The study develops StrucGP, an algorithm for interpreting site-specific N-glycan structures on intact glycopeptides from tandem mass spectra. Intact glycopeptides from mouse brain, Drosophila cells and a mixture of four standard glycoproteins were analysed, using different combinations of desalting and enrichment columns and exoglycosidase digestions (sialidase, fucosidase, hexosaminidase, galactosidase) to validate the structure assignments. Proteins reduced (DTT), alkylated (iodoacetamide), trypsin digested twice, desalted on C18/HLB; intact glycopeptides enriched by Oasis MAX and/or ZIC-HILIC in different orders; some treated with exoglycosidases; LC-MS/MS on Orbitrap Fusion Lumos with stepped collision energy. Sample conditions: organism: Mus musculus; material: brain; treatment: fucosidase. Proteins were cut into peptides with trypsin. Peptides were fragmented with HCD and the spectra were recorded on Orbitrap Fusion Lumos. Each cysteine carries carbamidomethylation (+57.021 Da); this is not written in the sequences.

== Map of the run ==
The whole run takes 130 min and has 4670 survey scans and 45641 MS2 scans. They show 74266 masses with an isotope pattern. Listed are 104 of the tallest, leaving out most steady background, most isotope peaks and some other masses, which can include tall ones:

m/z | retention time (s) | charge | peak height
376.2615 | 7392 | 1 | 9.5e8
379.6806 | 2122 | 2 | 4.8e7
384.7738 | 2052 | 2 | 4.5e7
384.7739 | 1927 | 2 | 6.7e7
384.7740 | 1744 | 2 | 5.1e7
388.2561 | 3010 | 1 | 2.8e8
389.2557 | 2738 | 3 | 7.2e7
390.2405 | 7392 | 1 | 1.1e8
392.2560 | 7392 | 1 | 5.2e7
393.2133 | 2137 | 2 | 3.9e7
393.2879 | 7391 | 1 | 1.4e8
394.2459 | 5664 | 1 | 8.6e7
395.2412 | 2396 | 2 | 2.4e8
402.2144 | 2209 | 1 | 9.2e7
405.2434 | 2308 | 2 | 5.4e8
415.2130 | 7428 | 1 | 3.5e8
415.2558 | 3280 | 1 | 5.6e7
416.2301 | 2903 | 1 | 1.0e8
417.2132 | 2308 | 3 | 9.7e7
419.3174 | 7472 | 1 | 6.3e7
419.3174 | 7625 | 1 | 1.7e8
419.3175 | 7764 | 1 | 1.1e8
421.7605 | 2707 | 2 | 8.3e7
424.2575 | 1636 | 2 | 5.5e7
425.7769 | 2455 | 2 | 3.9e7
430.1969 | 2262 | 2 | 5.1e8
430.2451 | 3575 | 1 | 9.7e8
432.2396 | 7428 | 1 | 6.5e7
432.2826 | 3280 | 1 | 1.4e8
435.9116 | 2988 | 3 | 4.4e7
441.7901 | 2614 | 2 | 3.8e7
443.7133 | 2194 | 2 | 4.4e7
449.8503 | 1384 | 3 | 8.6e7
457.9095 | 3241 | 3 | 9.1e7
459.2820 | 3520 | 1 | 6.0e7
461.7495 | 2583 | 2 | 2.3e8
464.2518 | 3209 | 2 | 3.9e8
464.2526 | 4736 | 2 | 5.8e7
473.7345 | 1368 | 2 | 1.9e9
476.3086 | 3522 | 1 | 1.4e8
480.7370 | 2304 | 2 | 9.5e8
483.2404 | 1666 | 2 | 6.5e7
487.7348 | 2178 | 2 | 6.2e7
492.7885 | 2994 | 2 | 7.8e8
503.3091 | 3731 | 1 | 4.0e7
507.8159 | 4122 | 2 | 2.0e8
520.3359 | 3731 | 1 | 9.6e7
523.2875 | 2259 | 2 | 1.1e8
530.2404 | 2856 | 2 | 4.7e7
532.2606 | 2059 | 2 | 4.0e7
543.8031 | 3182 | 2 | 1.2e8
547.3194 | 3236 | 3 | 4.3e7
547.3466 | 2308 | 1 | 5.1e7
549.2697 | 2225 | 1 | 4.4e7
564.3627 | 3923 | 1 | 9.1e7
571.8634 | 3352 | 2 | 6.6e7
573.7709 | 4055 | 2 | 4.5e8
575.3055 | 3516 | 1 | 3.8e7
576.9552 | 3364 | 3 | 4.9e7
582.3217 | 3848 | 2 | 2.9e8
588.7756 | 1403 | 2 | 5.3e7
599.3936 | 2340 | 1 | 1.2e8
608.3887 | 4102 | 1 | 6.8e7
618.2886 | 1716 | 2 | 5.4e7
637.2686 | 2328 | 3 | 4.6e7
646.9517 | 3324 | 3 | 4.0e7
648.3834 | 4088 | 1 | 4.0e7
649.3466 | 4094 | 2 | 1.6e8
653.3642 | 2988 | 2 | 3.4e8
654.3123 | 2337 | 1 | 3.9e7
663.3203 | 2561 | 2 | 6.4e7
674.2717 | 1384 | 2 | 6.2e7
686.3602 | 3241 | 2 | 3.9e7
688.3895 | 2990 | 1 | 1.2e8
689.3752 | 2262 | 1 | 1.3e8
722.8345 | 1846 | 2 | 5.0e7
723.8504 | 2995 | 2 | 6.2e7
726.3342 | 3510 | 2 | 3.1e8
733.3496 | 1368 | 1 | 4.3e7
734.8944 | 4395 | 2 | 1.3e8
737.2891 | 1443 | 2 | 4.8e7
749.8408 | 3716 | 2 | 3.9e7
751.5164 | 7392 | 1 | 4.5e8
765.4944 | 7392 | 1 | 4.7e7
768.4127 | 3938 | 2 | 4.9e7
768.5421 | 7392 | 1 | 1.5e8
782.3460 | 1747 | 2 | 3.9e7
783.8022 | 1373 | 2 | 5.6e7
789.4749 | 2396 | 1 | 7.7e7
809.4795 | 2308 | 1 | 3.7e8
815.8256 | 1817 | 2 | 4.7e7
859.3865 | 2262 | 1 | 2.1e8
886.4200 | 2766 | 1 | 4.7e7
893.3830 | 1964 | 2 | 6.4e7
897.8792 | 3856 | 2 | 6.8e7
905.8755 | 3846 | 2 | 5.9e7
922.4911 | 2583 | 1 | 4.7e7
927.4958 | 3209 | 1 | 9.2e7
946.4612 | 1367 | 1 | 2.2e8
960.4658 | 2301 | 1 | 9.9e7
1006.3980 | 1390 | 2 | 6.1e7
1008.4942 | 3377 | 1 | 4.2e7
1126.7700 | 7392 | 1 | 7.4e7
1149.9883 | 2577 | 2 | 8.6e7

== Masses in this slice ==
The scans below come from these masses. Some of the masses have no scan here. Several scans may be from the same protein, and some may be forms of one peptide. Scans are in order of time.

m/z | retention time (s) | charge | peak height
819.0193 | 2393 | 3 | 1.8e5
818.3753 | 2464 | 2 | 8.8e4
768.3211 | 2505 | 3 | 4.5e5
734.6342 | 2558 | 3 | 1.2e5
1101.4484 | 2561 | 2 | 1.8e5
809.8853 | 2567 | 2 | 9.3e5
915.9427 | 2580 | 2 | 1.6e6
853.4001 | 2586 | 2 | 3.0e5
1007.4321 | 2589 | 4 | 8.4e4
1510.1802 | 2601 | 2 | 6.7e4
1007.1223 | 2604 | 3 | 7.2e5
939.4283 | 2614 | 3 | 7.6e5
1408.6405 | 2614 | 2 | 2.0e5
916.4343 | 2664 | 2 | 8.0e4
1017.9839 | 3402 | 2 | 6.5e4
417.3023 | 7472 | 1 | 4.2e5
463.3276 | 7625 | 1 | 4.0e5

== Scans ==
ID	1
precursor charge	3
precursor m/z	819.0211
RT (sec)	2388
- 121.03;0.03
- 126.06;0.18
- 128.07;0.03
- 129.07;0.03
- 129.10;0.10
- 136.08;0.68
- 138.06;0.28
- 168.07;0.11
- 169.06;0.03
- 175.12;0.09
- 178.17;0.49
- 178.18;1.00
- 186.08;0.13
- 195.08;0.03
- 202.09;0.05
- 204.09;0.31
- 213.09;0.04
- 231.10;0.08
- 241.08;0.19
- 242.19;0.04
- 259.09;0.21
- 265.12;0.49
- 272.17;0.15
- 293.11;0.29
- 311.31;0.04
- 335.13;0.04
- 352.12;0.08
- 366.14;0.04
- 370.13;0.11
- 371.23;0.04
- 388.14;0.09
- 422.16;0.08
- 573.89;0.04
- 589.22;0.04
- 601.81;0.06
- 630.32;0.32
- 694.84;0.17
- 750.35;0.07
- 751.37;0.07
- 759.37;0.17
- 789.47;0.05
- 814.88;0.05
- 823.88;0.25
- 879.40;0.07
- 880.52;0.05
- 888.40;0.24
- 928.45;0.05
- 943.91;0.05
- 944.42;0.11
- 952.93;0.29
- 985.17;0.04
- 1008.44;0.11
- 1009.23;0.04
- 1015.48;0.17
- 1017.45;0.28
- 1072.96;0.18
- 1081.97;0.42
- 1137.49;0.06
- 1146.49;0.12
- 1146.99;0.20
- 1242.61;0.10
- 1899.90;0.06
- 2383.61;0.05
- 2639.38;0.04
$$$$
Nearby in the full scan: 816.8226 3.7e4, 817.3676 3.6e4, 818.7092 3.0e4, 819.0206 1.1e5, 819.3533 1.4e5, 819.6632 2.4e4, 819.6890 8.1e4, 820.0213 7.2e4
Proposed sequence: YEEEEEEEEGGISTQQCRPR, 99%
Source protein: Prickle-like protein 2 (Prickle2, Q80Y24)
Explained peaks: 136.08: Y immonium | 175.12: y1 | 231.10: internal EE-CO | 241.08: internal EE-H2O | 259.09: internal EE | 265.12: a2 | 272.17: y2 | 293.11: b2 | 370.13: internal EEE-H2O | 388.14: internal EEE | 422.16: b3 | 601.81: y10++ | 630.32: y11++ | 694.84: y12++ | 750.35: y13-H2O++ | 759.37: y13++ | 814.88: y14-H2O++ | 823.88: y14++ | 879.40: y15-H2O++ | 888.40: y15++ | 928.45: y7-NH3 | 944.42: y16-NH3++ | 952.93: y16++ | 1008.44: y17-H2O++ | 1015.48: y8-NH3 | 1017.45: y17++ | 1072.96: y18-H2O++ | 1081.97: y18++ | 1137.49: y19-H2O++ | 1146.49: y19++ | 1146.99: y19++ isotope | 1242.61: y11-NH3

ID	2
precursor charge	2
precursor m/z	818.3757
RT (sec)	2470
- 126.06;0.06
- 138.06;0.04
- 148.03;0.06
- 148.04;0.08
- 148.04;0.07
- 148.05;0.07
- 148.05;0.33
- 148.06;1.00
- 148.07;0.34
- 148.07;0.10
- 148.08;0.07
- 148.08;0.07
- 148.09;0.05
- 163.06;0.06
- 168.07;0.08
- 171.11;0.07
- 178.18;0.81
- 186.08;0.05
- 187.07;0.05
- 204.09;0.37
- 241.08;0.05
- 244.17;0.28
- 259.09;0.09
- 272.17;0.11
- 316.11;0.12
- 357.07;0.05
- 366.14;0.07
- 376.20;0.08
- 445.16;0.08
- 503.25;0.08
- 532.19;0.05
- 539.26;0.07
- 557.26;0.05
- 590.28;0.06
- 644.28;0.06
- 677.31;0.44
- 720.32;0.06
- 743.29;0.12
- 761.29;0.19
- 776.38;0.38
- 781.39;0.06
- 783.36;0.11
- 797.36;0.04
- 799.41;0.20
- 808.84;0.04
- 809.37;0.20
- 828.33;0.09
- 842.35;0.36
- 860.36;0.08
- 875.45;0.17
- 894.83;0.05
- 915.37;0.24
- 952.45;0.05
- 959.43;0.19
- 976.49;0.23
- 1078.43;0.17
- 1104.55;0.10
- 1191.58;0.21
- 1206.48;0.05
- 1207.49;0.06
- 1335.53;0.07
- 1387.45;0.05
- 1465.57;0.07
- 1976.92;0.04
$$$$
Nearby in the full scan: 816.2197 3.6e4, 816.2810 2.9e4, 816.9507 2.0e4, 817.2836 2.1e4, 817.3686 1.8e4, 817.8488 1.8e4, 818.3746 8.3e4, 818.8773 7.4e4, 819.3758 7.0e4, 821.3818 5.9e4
Proposed sequence: [Acetyl]-SEGESQTVVSSGSDPK, 99%
Source protein: Nuclear receptor-binding protein (Nrbp1, Q99J45)
Explained peaks: 241.08: b2-H2O | 244.17: y2 | 259.09: b2 | 316.11: b3 | 445.16: b4 | 503.25: y5 | 532.19: b5 | 590.28: y6 | 677.31: y7 | 743.29: b7-H2O | 761.29: b7 | 776.38: y8 | 809.37: precursor-H2O++ | 842.35: b8-H2O | 860.36: b8 | 875.45: y9 | 959.43: b9 | 976.49: y10 | 1104.55: y11 | 1191.58: y12

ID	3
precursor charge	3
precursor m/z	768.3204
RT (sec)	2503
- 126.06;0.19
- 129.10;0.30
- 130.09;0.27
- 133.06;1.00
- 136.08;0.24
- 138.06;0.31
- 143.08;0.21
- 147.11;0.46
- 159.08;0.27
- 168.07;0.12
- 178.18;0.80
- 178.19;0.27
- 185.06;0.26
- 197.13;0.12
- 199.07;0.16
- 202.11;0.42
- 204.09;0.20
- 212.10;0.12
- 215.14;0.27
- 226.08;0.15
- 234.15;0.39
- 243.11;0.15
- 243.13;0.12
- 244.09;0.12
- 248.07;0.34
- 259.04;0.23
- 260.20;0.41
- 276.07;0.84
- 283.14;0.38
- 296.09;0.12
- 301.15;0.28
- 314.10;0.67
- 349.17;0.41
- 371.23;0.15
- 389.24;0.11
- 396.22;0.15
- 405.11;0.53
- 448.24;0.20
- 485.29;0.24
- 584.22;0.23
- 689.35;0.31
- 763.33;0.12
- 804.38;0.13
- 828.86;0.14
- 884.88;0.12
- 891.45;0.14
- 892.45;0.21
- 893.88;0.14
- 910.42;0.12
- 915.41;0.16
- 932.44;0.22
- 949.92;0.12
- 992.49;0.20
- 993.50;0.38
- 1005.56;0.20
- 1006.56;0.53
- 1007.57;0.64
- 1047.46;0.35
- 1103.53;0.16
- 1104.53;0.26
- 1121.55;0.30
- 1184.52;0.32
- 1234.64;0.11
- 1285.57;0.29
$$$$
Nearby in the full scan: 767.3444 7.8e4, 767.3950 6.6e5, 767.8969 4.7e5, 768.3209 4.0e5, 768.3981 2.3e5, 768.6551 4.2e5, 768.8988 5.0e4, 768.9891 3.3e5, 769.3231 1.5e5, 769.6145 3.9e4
Proposed sequence: DCELENQETHDQDGNEELK, 99%
Source protein: SAFB-like transcription modulator (Sltm, Q8CH25)
Explained peaks: 129.10: y1-H2O | 130.09: y1-NH3 | 147.11: y1 | 248.07: a2 | 260.20: y2 | 276.07: b2 | 371.23: y3-H2O | 389.24: y3 | 405.11: b3 | 689.35: y6 | 763.33: y13-NH3++ | 804.38: y7 | 828.86: y14++ | 884.88: y15-NH3++ | 915.41: y8-NH3 | 932.44: y8 | 949.92: y16++ | 1047.46: y9 | 1184.52: y10 | 1285.57: y11

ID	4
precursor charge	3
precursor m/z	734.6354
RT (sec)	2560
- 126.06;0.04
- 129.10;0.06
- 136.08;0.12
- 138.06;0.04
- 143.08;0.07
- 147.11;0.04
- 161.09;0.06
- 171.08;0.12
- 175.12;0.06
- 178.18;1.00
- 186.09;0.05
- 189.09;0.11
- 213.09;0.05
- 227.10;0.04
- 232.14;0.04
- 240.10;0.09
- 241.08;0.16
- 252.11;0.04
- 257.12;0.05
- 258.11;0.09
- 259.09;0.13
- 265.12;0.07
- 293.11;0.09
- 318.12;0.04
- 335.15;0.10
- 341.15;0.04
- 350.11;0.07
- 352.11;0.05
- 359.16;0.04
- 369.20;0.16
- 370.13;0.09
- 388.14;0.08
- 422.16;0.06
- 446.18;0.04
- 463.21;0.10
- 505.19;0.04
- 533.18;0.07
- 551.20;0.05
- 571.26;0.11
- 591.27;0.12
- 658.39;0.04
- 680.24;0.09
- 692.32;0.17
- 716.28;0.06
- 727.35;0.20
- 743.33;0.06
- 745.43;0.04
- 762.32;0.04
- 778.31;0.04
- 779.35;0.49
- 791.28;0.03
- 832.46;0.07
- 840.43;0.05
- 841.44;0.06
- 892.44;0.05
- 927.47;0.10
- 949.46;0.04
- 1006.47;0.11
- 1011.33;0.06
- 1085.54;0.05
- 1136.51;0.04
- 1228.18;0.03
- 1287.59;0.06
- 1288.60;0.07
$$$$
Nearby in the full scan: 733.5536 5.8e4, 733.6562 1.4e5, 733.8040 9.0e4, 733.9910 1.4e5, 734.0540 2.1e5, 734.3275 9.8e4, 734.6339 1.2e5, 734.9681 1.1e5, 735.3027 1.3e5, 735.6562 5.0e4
Relative to scan 1, the neutral mass is about 253.16 Da lighter. Shared peaks include scan 1's b2, b3 and y1.
Proposed sequence: YEEEEEEEEGGISTQQCR, 99%
Source protein: Prickle-like protein 2 (Prickle2, Q80Y24)
Explained peaks: 136.08: Y immonium | 175.12: y1 | 265.12: a2 | 293.11: b2 | 318.12: y2-NH3 | 335.15: y2 | 370.13: internal EEE-H2O | 388.14: internal EEE | 422.16: b3 | 446.18: y3-NH3 | 463.21: y3 | 533.18: b4-H2O | 551.20: b4 | 591.27: y4 | 680.24: b5 | 692.32: y5 | 762.32: y6-NH3 | 779.35: y6 | 791.28: b6-H2O | 892.44: y7 | 949.46: y8 | 1006.47: y9

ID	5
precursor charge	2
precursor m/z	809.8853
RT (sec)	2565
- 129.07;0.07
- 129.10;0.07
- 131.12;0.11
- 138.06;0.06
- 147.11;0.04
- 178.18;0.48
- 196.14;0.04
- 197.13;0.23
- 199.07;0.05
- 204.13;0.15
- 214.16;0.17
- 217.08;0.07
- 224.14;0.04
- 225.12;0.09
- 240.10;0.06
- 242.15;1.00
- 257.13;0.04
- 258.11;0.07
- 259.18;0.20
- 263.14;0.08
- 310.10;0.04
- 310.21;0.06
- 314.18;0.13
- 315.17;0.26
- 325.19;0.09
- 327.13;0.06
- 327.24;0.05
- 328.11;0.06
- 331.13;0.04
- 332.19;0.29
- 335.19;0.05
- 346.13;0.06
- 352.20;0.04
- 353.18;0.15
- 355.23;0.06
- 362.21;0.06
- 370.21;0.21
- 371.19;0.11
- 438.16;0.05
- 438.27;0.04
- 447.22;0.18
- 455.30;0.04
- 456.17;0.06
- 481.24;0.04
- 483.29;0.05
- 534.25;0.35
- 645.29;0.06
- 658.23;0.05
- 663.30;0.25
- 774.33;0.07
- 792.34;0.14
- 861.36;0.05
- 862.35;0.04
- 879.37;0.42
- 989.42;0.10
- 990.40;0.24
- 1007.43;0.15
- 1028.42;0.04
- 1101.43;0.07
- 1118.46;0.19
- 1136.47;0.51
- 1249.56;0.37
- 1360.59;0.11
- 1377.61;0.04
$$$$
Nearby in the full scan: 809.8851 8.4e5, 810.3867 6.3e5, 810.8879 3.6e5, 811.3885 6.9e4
Proposed sequence: GALQIEQSEESDQGK, 99%
Source protein: Receptor-type tyrosine-protein phosphatase delta (Ptprd, Q64487)
Explained peaks: 129.07: b2 | 129.10: y1-H2O | 147.11: y1 | 199.07: internal SE-H2O | 204.13: y2 | 214.16: a3 | 217.08: internal SE | 224.14: b3-H2O | 240.10: internal EQ-H2O | 242.15: b3 | 258.11: internal EQ | 314.18: y3-H2O | 315.17: y3-NH3 | 328.11: internal SEE-H2O | 331.13: internal SDQ | 332.19: y3 | 346.13: internal SEE | 352.20: b4-H2O | 353.18: b4-NH3 | 355.23: internal LQI | 370.21: b4 | 371.19: internal QIE | 447.22: y4 | 455.30: a5 | 483.29: b5 | 534.25: y5 | 645.29: y6-H2O | 663.30: y6 | 774.33: y7-H2O | 792.34: y7 | 861.36: y8-H2O | 862.35: y8-NH3 | 879.37: y8 | 989.42: y9-H2O | 990.40: y9-NH3 | 1007.43: y9 | 1118.46: y10-H2O | 1136.47: y10 | 1249.56: y11 | 1360.59: y12-NH3 | 1377.61: y12

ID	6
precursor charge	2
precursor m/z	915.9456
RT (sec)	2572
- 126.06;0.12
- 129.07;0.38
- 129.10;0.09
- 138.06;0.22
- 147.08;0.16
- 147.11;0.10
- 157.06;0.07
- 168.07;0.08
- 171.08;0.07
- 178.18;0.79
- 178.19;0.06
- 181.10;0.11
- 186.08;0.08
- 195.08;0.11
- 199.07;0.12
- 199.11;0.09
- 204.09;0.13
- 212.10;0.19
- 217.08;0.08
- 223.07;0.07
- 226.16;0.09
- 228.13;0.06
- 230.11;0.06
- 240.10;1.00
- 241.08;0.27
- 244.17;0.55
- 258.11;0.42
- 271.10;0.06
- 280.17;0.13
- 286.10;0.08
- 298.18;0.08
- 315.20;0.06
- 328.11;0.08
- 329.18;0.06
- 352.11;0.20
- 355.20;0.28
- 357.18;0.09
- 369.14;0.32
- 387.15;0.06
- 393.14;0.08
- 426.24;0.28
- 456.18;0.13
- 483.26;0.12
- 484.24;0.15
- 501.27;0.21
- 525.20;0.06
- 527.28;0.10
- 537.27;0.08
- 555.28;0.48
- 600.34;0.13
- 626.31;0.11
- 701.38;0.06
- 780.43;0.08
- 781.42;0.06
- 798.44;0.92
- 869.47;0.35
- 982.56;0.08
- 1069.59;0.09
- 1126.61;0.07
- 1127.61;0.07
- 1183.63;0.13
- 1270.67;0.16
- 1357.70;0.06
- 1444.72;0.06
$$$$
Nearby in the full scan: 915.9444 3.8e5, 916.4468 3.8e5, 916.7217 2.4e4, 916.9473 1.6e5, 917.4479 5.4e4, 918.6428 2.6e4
Proposed sequence: EQESSSGGSLAPTVQEPK, 99%
Source protein: Protein disulfide-isomerase TMX3 (Tmx3, Q8BXZ1)
Explained peaks: 129.10: y1-H2O | 147.11: y1 | 181.10: internal PT-H2O | 199.07: internal ES-H2O | 199.11: internal PT | 217.08: internal ES | 226.16: y2-H2O | 228.13: internal VQ | 230.11: a2 | 240.10: b2-H2O | 241.08: b2-NH3 | 244.17: y2 | 258.11: b2 | 280.17: internal PTV-H2O | 298.18: internal PTV | 329.18: internal TVQ | 355.20: y3-H2O | 357.18: internal VQE | 369.14: b3-H2O | 387.15: b3 | 426.24: internal PTVQ | 456.18: b4-H2O | 483.26: y4-H2O | 484.24: y4-NH3 | 501.27: y4 | 555.28: internal PTVQE | 600.34: y5 | 701.38: y6 | 780.43: y7-H2O | 781.42: y7-NH3 | 798.44: y7 | 869.47: y8 | 982.56: y9 | 1069.59: y10 | 1126.61: y11 | 1127.61: y11 isotope | 1183.63: y12 | 1270.67: y13 | 1357.70: y14 | 1444.72: y15

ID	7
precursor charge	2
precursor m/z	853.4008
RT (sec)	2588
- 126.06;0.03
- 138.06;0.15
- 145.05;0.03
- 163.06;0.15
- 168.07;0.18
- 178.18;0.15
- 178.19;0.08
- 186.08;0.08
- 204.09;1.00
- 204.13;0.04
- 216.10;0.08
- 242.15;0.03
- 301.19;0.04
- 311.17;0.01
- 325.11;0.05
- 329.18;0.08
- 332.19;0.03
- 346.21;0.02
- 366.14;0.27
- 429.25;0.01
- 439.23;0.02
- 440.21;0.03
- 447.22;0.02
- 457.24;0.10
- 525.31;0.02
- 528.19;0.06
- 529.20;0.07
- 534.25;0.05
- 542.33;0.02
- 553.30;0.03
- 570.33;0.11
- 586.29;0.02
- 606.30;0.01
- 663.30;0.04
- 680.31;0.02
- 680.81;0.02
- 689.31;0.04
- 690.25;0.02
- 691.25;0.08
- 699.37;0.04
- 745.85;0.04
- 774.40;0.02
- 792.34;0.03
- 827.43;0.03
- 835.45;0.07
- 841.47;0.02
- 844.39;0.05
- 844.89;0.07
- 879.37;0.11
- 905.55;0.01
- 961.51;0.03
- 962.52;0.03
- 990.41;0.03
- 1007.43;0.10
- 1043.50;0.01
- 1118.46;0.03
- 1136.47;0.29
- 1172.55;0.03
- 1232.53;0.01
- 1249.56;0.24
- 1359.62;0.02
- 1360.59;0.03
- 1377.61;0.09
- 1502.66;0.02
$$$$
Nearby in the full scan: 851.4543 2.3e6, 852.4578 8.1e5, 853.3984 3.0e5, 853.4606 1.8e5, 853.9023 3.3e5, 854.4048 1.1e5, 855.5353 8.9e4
Relative to scan 5, the neutral mass is about 87.03 Da heavier. Recurring here: that scan's y5, y6, y7, y8, y9, y10, y11 and y12. Moved by the same mass: scan 5's b2 to 216.10 (b3 here), b3 to 329.18 (b4 here), b4 to 457.24 (b5 here), b5 to 570.33 (b6 here).
Proposed sequence: SGALQIEQSEESDQGK, 99%
Source protein: a variant or close relative of Receptor-type tyrosine-protein phosphatase delta (Ptprd, Q64487)
Explained peaks: 204.13: y2 | 216.10: b3 | 242.15: internal LQ | 301.19: a4 | 311.17: b4-H2O | 329.18: b4 | 332.19: y3 | 429.25: a5 | 439.23: b5-H2O | 440.21: b5-NH3 | 447.22: y4 | 457.24: b5 | 534.25: y5 | 542.33: a6 | 553.30: b6-NH3 | 570.33: b6 | 663.30: y6 | 680.31: y12-H2O++ | 680.81: y12-H2O++ isotope | 689.31: y12++ | 699.37: b7 | 745.85: y13++ | 792.34: y7 | 827.43: b8 | 844.39: precursor-H2O++ | 844.89: precursor-NH3++ | 879.37: y8 | 990.41: y9-NH3 | 1007.43: y9 | 1043.50: b10 | 1118.46: y10-H2O | 1136.47: y10 | 1172.55: b11 | 1232.53: y11-NH3 | 1249.56: y11 | 1359.62: y12-H2O | 1360.59: y12-NH3 | 1377.61: y12 | 1502.66: b14

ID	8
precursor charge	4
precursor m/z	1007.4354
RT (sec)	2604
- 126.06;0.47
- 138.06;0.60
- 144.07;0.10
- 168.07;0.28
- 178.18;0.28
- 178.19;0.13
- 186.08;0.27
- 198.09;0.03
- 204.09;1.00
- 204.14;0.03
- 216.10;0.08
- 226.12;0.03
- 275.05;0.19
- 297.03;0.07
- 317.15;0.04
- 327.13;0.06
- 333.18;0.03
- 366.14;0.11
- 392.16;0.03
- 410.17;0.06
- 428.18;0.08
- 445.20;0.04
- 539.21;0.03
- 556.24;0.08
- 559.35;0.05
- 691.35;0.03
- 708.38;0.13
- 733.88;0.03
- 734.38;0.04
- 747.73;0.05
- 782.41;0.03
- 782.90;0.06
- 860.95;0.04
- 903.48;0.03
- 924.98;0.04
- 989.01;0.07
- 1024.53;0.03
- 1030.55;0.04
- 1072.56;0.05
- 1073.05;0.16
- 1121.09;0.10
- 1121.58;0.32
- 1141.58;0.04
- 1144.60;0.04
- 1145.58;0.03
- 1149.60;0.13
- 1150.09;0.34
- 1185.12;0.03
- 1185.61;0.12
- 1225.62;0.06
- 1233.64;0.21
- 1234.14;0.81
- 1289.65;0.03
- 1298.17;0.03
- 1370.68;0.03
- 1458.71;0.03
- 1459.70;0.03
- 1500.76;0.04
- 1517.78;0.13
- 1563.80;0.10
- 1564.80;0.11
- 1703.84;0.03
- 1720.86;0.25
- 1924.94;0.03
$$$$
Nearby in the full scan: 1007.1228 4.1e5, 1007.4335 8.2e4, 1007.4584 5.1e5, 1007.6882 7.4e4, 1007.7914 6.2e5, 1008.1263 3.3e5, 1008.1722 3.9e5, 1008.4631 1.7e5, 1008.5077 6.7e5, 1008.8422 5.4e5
Proposed sequence: NVETNNSTVLIEGK plus an N-glycan near 2508 Da; its composition is open, taking the precursor as the M+1 isotope peak, 90%
Source protein: A-type potassium channel modulatory protein DPP6 (Dpp6, Q9Z218)
Explained peaks: 138.06: HexNAc fragment | 144.07: HexNAc fragment | 168.07: HexNAc-2H2O | 186.08: HexNAc-H2O | 204.09: HexNAc | 204.14: y2 | 333.18: y3 | 366.14: HexHexNAc | 559.35: y5 | 860.95: Y1++ | 1185.61: b11 | 1517.78: Y0 | 1720.86: Y1

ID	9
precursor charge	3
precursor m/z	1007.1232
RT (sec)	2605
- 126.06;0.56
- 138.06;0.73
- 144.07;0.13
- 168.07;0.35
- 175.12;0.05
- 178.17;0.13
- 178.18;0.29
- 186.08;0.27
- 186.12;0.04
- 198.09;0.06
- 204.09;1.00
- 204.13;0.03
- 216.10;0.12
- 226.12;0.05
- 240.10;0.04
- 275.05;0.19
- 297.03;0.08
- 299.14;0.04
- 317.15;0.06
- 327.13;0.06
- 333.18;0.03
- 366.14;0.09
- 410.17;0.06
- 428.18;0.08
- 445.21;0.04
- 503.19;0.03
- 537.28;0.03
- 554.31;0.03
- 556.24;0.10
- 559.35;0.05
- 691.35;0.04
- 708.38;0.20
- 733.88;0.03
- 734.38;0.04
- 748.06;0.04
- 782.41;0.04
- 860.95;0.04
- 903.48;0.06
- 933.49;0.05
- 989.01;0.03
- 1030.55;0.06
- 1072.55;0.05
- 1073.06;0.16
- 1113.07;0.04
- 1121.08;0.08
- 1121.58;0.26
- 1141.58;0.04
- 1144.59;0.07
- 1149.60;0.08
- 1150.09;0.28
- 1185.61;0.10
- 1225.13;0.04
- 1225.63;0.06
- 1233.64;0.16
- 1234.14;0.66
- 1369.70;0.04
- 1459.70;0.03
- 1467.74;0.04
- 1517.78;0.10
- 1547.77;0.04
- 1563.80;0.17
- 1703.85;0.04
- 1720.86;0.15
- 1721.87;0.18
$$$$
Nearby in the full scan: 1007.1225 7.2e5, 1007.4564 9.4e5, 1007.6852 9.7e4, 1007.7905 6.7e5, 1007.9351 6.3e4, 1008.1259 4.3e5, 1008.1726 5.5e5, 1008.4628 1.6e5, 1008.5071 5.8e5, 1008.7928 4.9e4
Proposed sequence: NVETNNSTVLIEGK plus an N-glycan of composition HexNAc5Hex3 (+1501.555 Da), site not determined, 90%
Source protein: A-type potassium channel modulatory protein DPP6 (Dpp6, Q9Z218)
Explained peaks: 138.06: HexNAc fragment | 144.07: HexNAc fragment | 168.07: HexNAc-2H2O | 186.08: HexNAc-H2O | 186.12: a2 | 204.09: HexNAc | 204.13: y2 | 333.18: y3 | 366.14: HexHexNAc | 559.35: y5 | 860.95: Y1++ | 1185.61: b11 | 1517.78: Y0 | 1720.86: Y1 | 1721.87: Y1 isotope

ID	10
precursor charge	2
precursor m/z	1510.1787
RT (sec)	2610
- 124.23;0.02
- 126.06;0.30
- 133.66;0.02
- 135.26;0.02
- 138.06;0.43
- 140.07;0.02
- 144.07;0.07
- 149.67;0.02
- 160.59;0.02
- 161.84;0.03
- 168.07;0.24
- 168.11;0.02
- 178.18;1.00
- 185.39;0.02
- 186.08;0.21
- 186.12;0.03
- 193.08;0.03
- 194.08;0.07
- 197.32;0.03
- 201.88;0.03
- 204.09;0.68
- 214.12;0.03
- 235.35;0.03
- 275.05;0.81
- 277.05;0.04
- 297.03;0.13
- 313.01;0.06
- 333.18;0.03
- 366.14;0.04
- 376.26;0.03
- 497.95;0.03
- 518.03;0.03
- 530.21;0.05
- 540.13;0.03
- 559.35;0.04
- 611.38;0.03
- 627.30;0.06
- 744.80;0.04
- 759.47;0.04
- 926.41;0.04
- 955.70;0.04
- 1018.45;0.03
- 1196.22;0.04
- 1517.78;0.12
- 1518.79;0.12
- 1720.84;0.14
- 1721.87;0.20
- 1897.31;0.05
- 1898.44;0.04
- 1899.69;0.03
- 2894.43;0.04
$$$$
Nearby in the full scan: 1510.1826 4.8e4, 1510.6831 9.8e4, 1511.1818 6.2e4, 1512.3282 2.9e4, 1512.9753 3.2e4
Proposed sequence: NVETNNSTVLIEGK with an N-glycan of composition HexNAc5Hex3 (+1501.555 Da); the site is not settled, 90%
Source protein: A-type potassium channel modulatory protein DPP6 (Dpp6, Q9Z218)
Explained peaks: 138.06: HexNAc fragment | 144.07: HexNAc fragment | 168.07: HexNAc-2H2O | 186.08: HexNAc-H2O | 186.12: a2 | 204.09: HexNAc | 214.12: b2 | 333.18: y3 | 366.14: HexHexNAc | 559.35: y5 | 759.47: y7 | 1517.78: Y0 | 1518.79: Y0 isotope | 1720.84: Y1

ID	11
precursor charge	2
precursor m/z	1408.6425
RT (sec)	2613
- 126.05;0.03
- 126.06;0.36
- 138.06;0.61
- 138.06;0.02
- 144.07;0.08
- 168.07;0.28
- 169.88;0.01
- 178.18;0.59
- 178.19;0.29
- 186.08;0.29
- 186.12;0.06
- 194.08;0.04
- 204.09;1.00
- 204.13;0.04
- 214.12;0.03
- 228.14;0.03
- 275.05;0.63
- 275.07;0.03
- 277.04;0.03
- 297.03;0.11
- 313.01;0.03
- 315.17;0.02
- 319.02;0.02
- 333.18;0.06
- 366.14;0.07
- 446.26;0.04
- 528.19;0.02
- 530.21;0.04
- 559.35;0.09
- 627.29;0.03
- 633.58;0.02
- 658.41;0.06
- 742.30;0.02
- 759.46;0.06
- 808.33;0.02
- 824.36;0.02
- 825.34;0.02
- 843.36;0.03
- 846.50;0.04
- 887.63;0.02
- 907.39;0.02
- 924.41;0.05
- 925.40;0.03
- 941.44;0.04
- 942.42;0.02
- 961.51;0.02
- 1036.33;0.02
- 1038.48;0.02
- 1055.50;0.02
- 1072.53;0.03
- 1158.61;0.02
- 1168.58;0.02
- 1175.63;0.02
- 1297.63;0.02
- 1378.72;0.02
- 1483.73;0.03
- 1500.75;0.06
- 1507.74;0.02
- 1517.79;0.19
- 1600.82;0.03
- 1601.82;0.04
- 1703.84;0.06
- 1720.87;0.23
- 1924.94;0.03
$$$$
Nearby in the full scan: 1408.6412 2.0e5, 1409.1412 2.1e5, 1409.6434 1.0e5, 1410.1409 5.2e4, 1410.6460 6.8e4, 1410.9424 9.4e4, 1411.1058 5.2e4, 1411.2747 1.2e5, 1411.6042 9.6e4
Proposed sequence: NVETNNSTVLIEGK, glycosylated (about 1298 Da of glycan, composition uncertain), 90%
Source protein: A-type potassium channel modulatory protein DPP6 (Dpp6, Q9Z218)
Explained peaks: 138.06: HexNAc fragment | 144.07: HexNAc fragment | 168.07: HexNAc-2H2O | 186.08: HexNAc-H2O | 186.12: a2 | 204.09: HexNAc | 204.13: y2 | 214.12: b2 | 315.17: a3 | 333.18: y3 | 366.14: HexHexNAc | 446.26: y4 | 528.19: Hex2HexNAc | 559.35: y5 | 658.41: y6 | 742.30: b7-NH3 | 759.46: y7 | 843.36: b8-NH3 | 846.50: y8 | 941.44: b9-H2O | 942.42: b9-NH3 | 1055.50: b10-NH3 | 1072.53: b10 | 1158.61: y11-NH3 | 1168.58: b11-NH3 | 1175.63: y11 | 1297.63: b12-NH3 | 1517.79: Y0 | 1720.87: Y1

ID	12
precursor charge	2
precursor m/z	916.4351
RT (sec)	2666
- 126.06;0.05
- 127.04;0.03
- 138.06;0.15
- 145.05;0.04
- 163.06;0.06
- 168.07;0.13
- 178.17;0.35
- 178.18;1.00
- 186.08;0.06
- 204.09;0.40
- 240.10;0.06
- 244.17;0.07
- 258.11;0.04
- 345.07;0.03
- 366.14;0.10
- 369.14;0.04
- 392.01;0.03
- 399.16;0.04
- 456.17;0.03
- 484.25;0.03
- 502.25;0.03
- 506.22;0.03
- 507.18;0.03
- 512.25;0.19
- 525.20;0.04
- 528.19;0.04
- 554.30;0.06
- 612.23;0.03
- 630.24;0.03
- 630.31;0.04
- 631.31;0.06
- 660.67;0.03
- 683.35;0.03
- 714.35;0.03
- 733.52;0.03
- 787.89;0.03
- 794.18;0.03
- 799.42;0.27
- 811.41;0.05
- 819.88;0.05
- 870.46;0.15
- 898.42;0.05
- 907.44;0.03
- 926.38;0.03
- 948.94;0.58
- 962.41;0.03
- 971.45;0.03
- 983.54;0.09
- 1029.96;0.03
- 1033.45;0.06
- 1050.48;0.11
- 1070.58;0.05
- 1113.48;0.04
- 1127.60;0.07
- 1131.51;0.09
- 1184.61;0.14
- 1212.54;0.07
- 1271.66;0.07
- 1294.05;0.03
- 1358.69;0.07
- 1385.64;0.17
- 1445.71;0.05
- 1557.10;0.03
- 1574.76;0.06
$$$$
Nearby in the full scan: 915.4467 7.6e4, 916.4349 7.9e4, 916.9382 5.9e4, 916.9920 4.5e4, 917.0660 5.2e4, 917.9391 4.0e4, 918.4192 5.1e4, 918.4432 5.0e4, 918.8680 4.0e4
Compared with scan 6, the neutral mass is about 0.98 Da heavier. Shared peaks include scan 6's b2 and y2. Shifted by that mass: scan 6's y4 to 502.25, y7 to 799.42, y8 to 870.46, y9 to 983.54, y10 to 1070.58.
Proposed sequence: EQESSSGGSLAPTVQ[Deamidated]EPK, 98%
Source protein: Protein disulfide-isomerase TMX3 (Tmx3, Q8BXZ1)
Explained peaks: 240.10: b2-H2O | 244.17: y2 | 258.11: b2 | 369.14: b3-H2O | 456.17: b4-H2O | 502.25: y4 | 630.24: b6-H2O | 714.35: y15-H2O++ | 787.89: y16++ | 799.42: y7 | 870.46: y8 | 907.44: precursor-H2O++ | 962.41: b10 | 983.54: y9 | 1033.45: b11 | 1070.58: y10 | 1113.48: b12-NH3 | 1127.60: y11 | 1184.61: y12 | 1271.66: y13 | 1358.69: y14 | 1445.71: y15 | 1574.76: y16

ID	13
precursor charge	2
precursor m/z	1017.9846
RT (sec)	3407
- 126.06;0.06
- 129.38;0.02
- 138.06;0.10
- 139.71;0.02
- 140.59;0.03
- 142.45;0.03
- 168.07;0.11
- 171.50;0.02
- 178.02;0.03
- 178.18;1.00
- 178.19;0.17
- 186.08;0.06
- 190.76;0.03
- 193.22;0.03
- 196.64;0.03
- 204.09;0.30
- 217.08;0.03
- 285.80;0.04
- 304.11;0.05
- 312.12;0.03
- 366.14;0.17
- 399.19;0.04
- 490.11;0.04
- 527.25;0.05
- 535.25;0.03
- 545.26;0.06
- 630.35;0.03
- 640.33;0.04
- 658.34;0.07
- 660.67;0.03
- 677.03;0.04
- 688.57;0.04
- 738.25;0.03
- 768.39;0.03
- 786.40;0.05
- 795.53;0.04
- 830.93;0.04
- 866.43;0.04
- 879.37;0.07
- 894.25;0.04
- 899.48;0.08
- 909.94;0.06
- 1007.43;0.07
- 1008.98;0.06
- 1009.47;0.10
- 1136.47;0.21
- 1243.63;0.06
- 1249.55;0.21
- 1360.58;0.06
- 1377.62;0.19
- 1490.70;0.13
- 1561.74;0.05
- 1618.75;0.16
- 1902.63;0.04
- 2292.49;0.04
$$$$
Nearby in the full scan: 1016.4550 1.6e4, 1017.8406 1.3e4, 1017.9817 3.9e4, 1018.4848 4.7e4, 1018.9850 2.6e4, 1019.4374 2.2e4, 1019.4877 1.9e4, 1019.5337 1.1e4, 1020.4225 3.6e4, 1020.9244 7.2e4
Compared with scan 5, this peptide measures about 416.20 Da heavier. Recurring here: scan 5's y8, y9, y10, y11 and y12. Shifted by that mass: scan 5's b2 to 545.26 (b6 here), b3 to 658.34 (b7 here), b4 to 786.40 (b8 here), b5 to 899.48 (b9 here).
Proposed sequence: SESIGALQIEQSEESDQGK, 99%
Source protein: a variant or close relative of Receptor-type tyrosine-protein phosphatase delta (Ptprd, Q64487)
Explained peaks: 217.08: b2 | 304.11: b3 | 399.19: b4-H2O | 527.25: b6-H2O | 545.26: b6 | 630.35: a7 | 640.33: b7-H2O | 658.34: b7 | 768.39: b8-H2O | 786.40: b8 | 866.43: y16++ | 879.37: y8 | 899.48: b9 | 909.94: y17++ | 1007.43: y9 | 1008.98: precursor-H2O++ | 1009.47: precursor-NH3++ | 1136.47: y10 | 1243.63: b12 | 1249.55: y11 | 1360.58: y12-NH3 | 1377.62: y12 | 1490.70: y13 | 1561.74: y14 | 1618.75: y15

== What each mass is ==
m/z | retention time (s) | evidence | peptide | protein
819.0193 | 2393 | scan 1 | YEEEEEEEEGGISTQQCRPR | Prickle2
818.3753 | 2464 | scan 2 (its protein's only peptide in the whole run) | [Acetyl]-SEGESQTVVSSGSDPK | Nrbp1 (rests on one peptide)
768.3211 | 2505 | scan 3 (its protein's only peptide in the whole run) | DCELENQETHDQDGNEELK | Sltm (rests on one peptide)
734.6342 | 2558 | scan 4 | YEEEEEEEEGGISTQQCR | Prickle2
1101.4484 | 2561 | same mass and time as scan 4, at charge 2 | YEEEEEEEEGGISTQQCR | Prickle2
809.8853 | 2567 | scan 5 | GALQIEQSEESDQGK | Ptprd
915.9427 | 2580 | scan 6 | EQESSSGGSLAPTVQEPK | Tmx3
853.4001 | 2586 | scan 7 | SGALQIEQSEESDQGK | a variant or close relative of Ptprd
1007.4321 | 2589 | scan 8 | NVETNNSTVLIEGK carrying about 2508 Da of N-glycan of unsettled composition, taking the precursor as the M+1 isotope peak | Dpp6
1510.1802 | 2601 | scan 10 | NVETNNSTVLIEGK with an N-glycan of composition HexNAc5Hex3 (+1501.555 Da); the site is not settled | Dpp6
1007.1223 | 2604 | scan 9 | NVETNNSTVLIEGK + an N-glycan of composition HexNAc5Hex3 (+1501.555 Da) (site open) | Dpp6
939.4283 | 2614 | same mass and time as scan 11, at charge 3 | NVETNNSTVLIEGK plus an N-glycan near 1298 Da; its composition is open | Dpp6
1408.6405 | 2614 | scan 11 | NVETNNSTVLIEGK carrying about 1298 Da of N-glycan of unsettled composition | Dpp6
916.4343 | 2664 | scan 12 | EQESSSGGSLAPTVQ[Deamidated]EPK | Tmx3
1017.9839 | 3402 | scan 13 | SESIGALQIEQSEESDQGK | a variant or close relative of Ptprd
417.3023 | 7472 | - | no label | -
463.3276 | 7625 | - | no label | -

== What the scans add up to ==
- Scans 1 and 4: 2 peptides of Prickle-like protein 2 (Prickle2, Q80Y24). These scans cover residues 503-522 of its 845 residues.
- Scans 5, 7 and 13: 3 peptides of Receptor-type tyrosine-protein phosphatase delta (Ptprd, Q64487) or of its close relatives.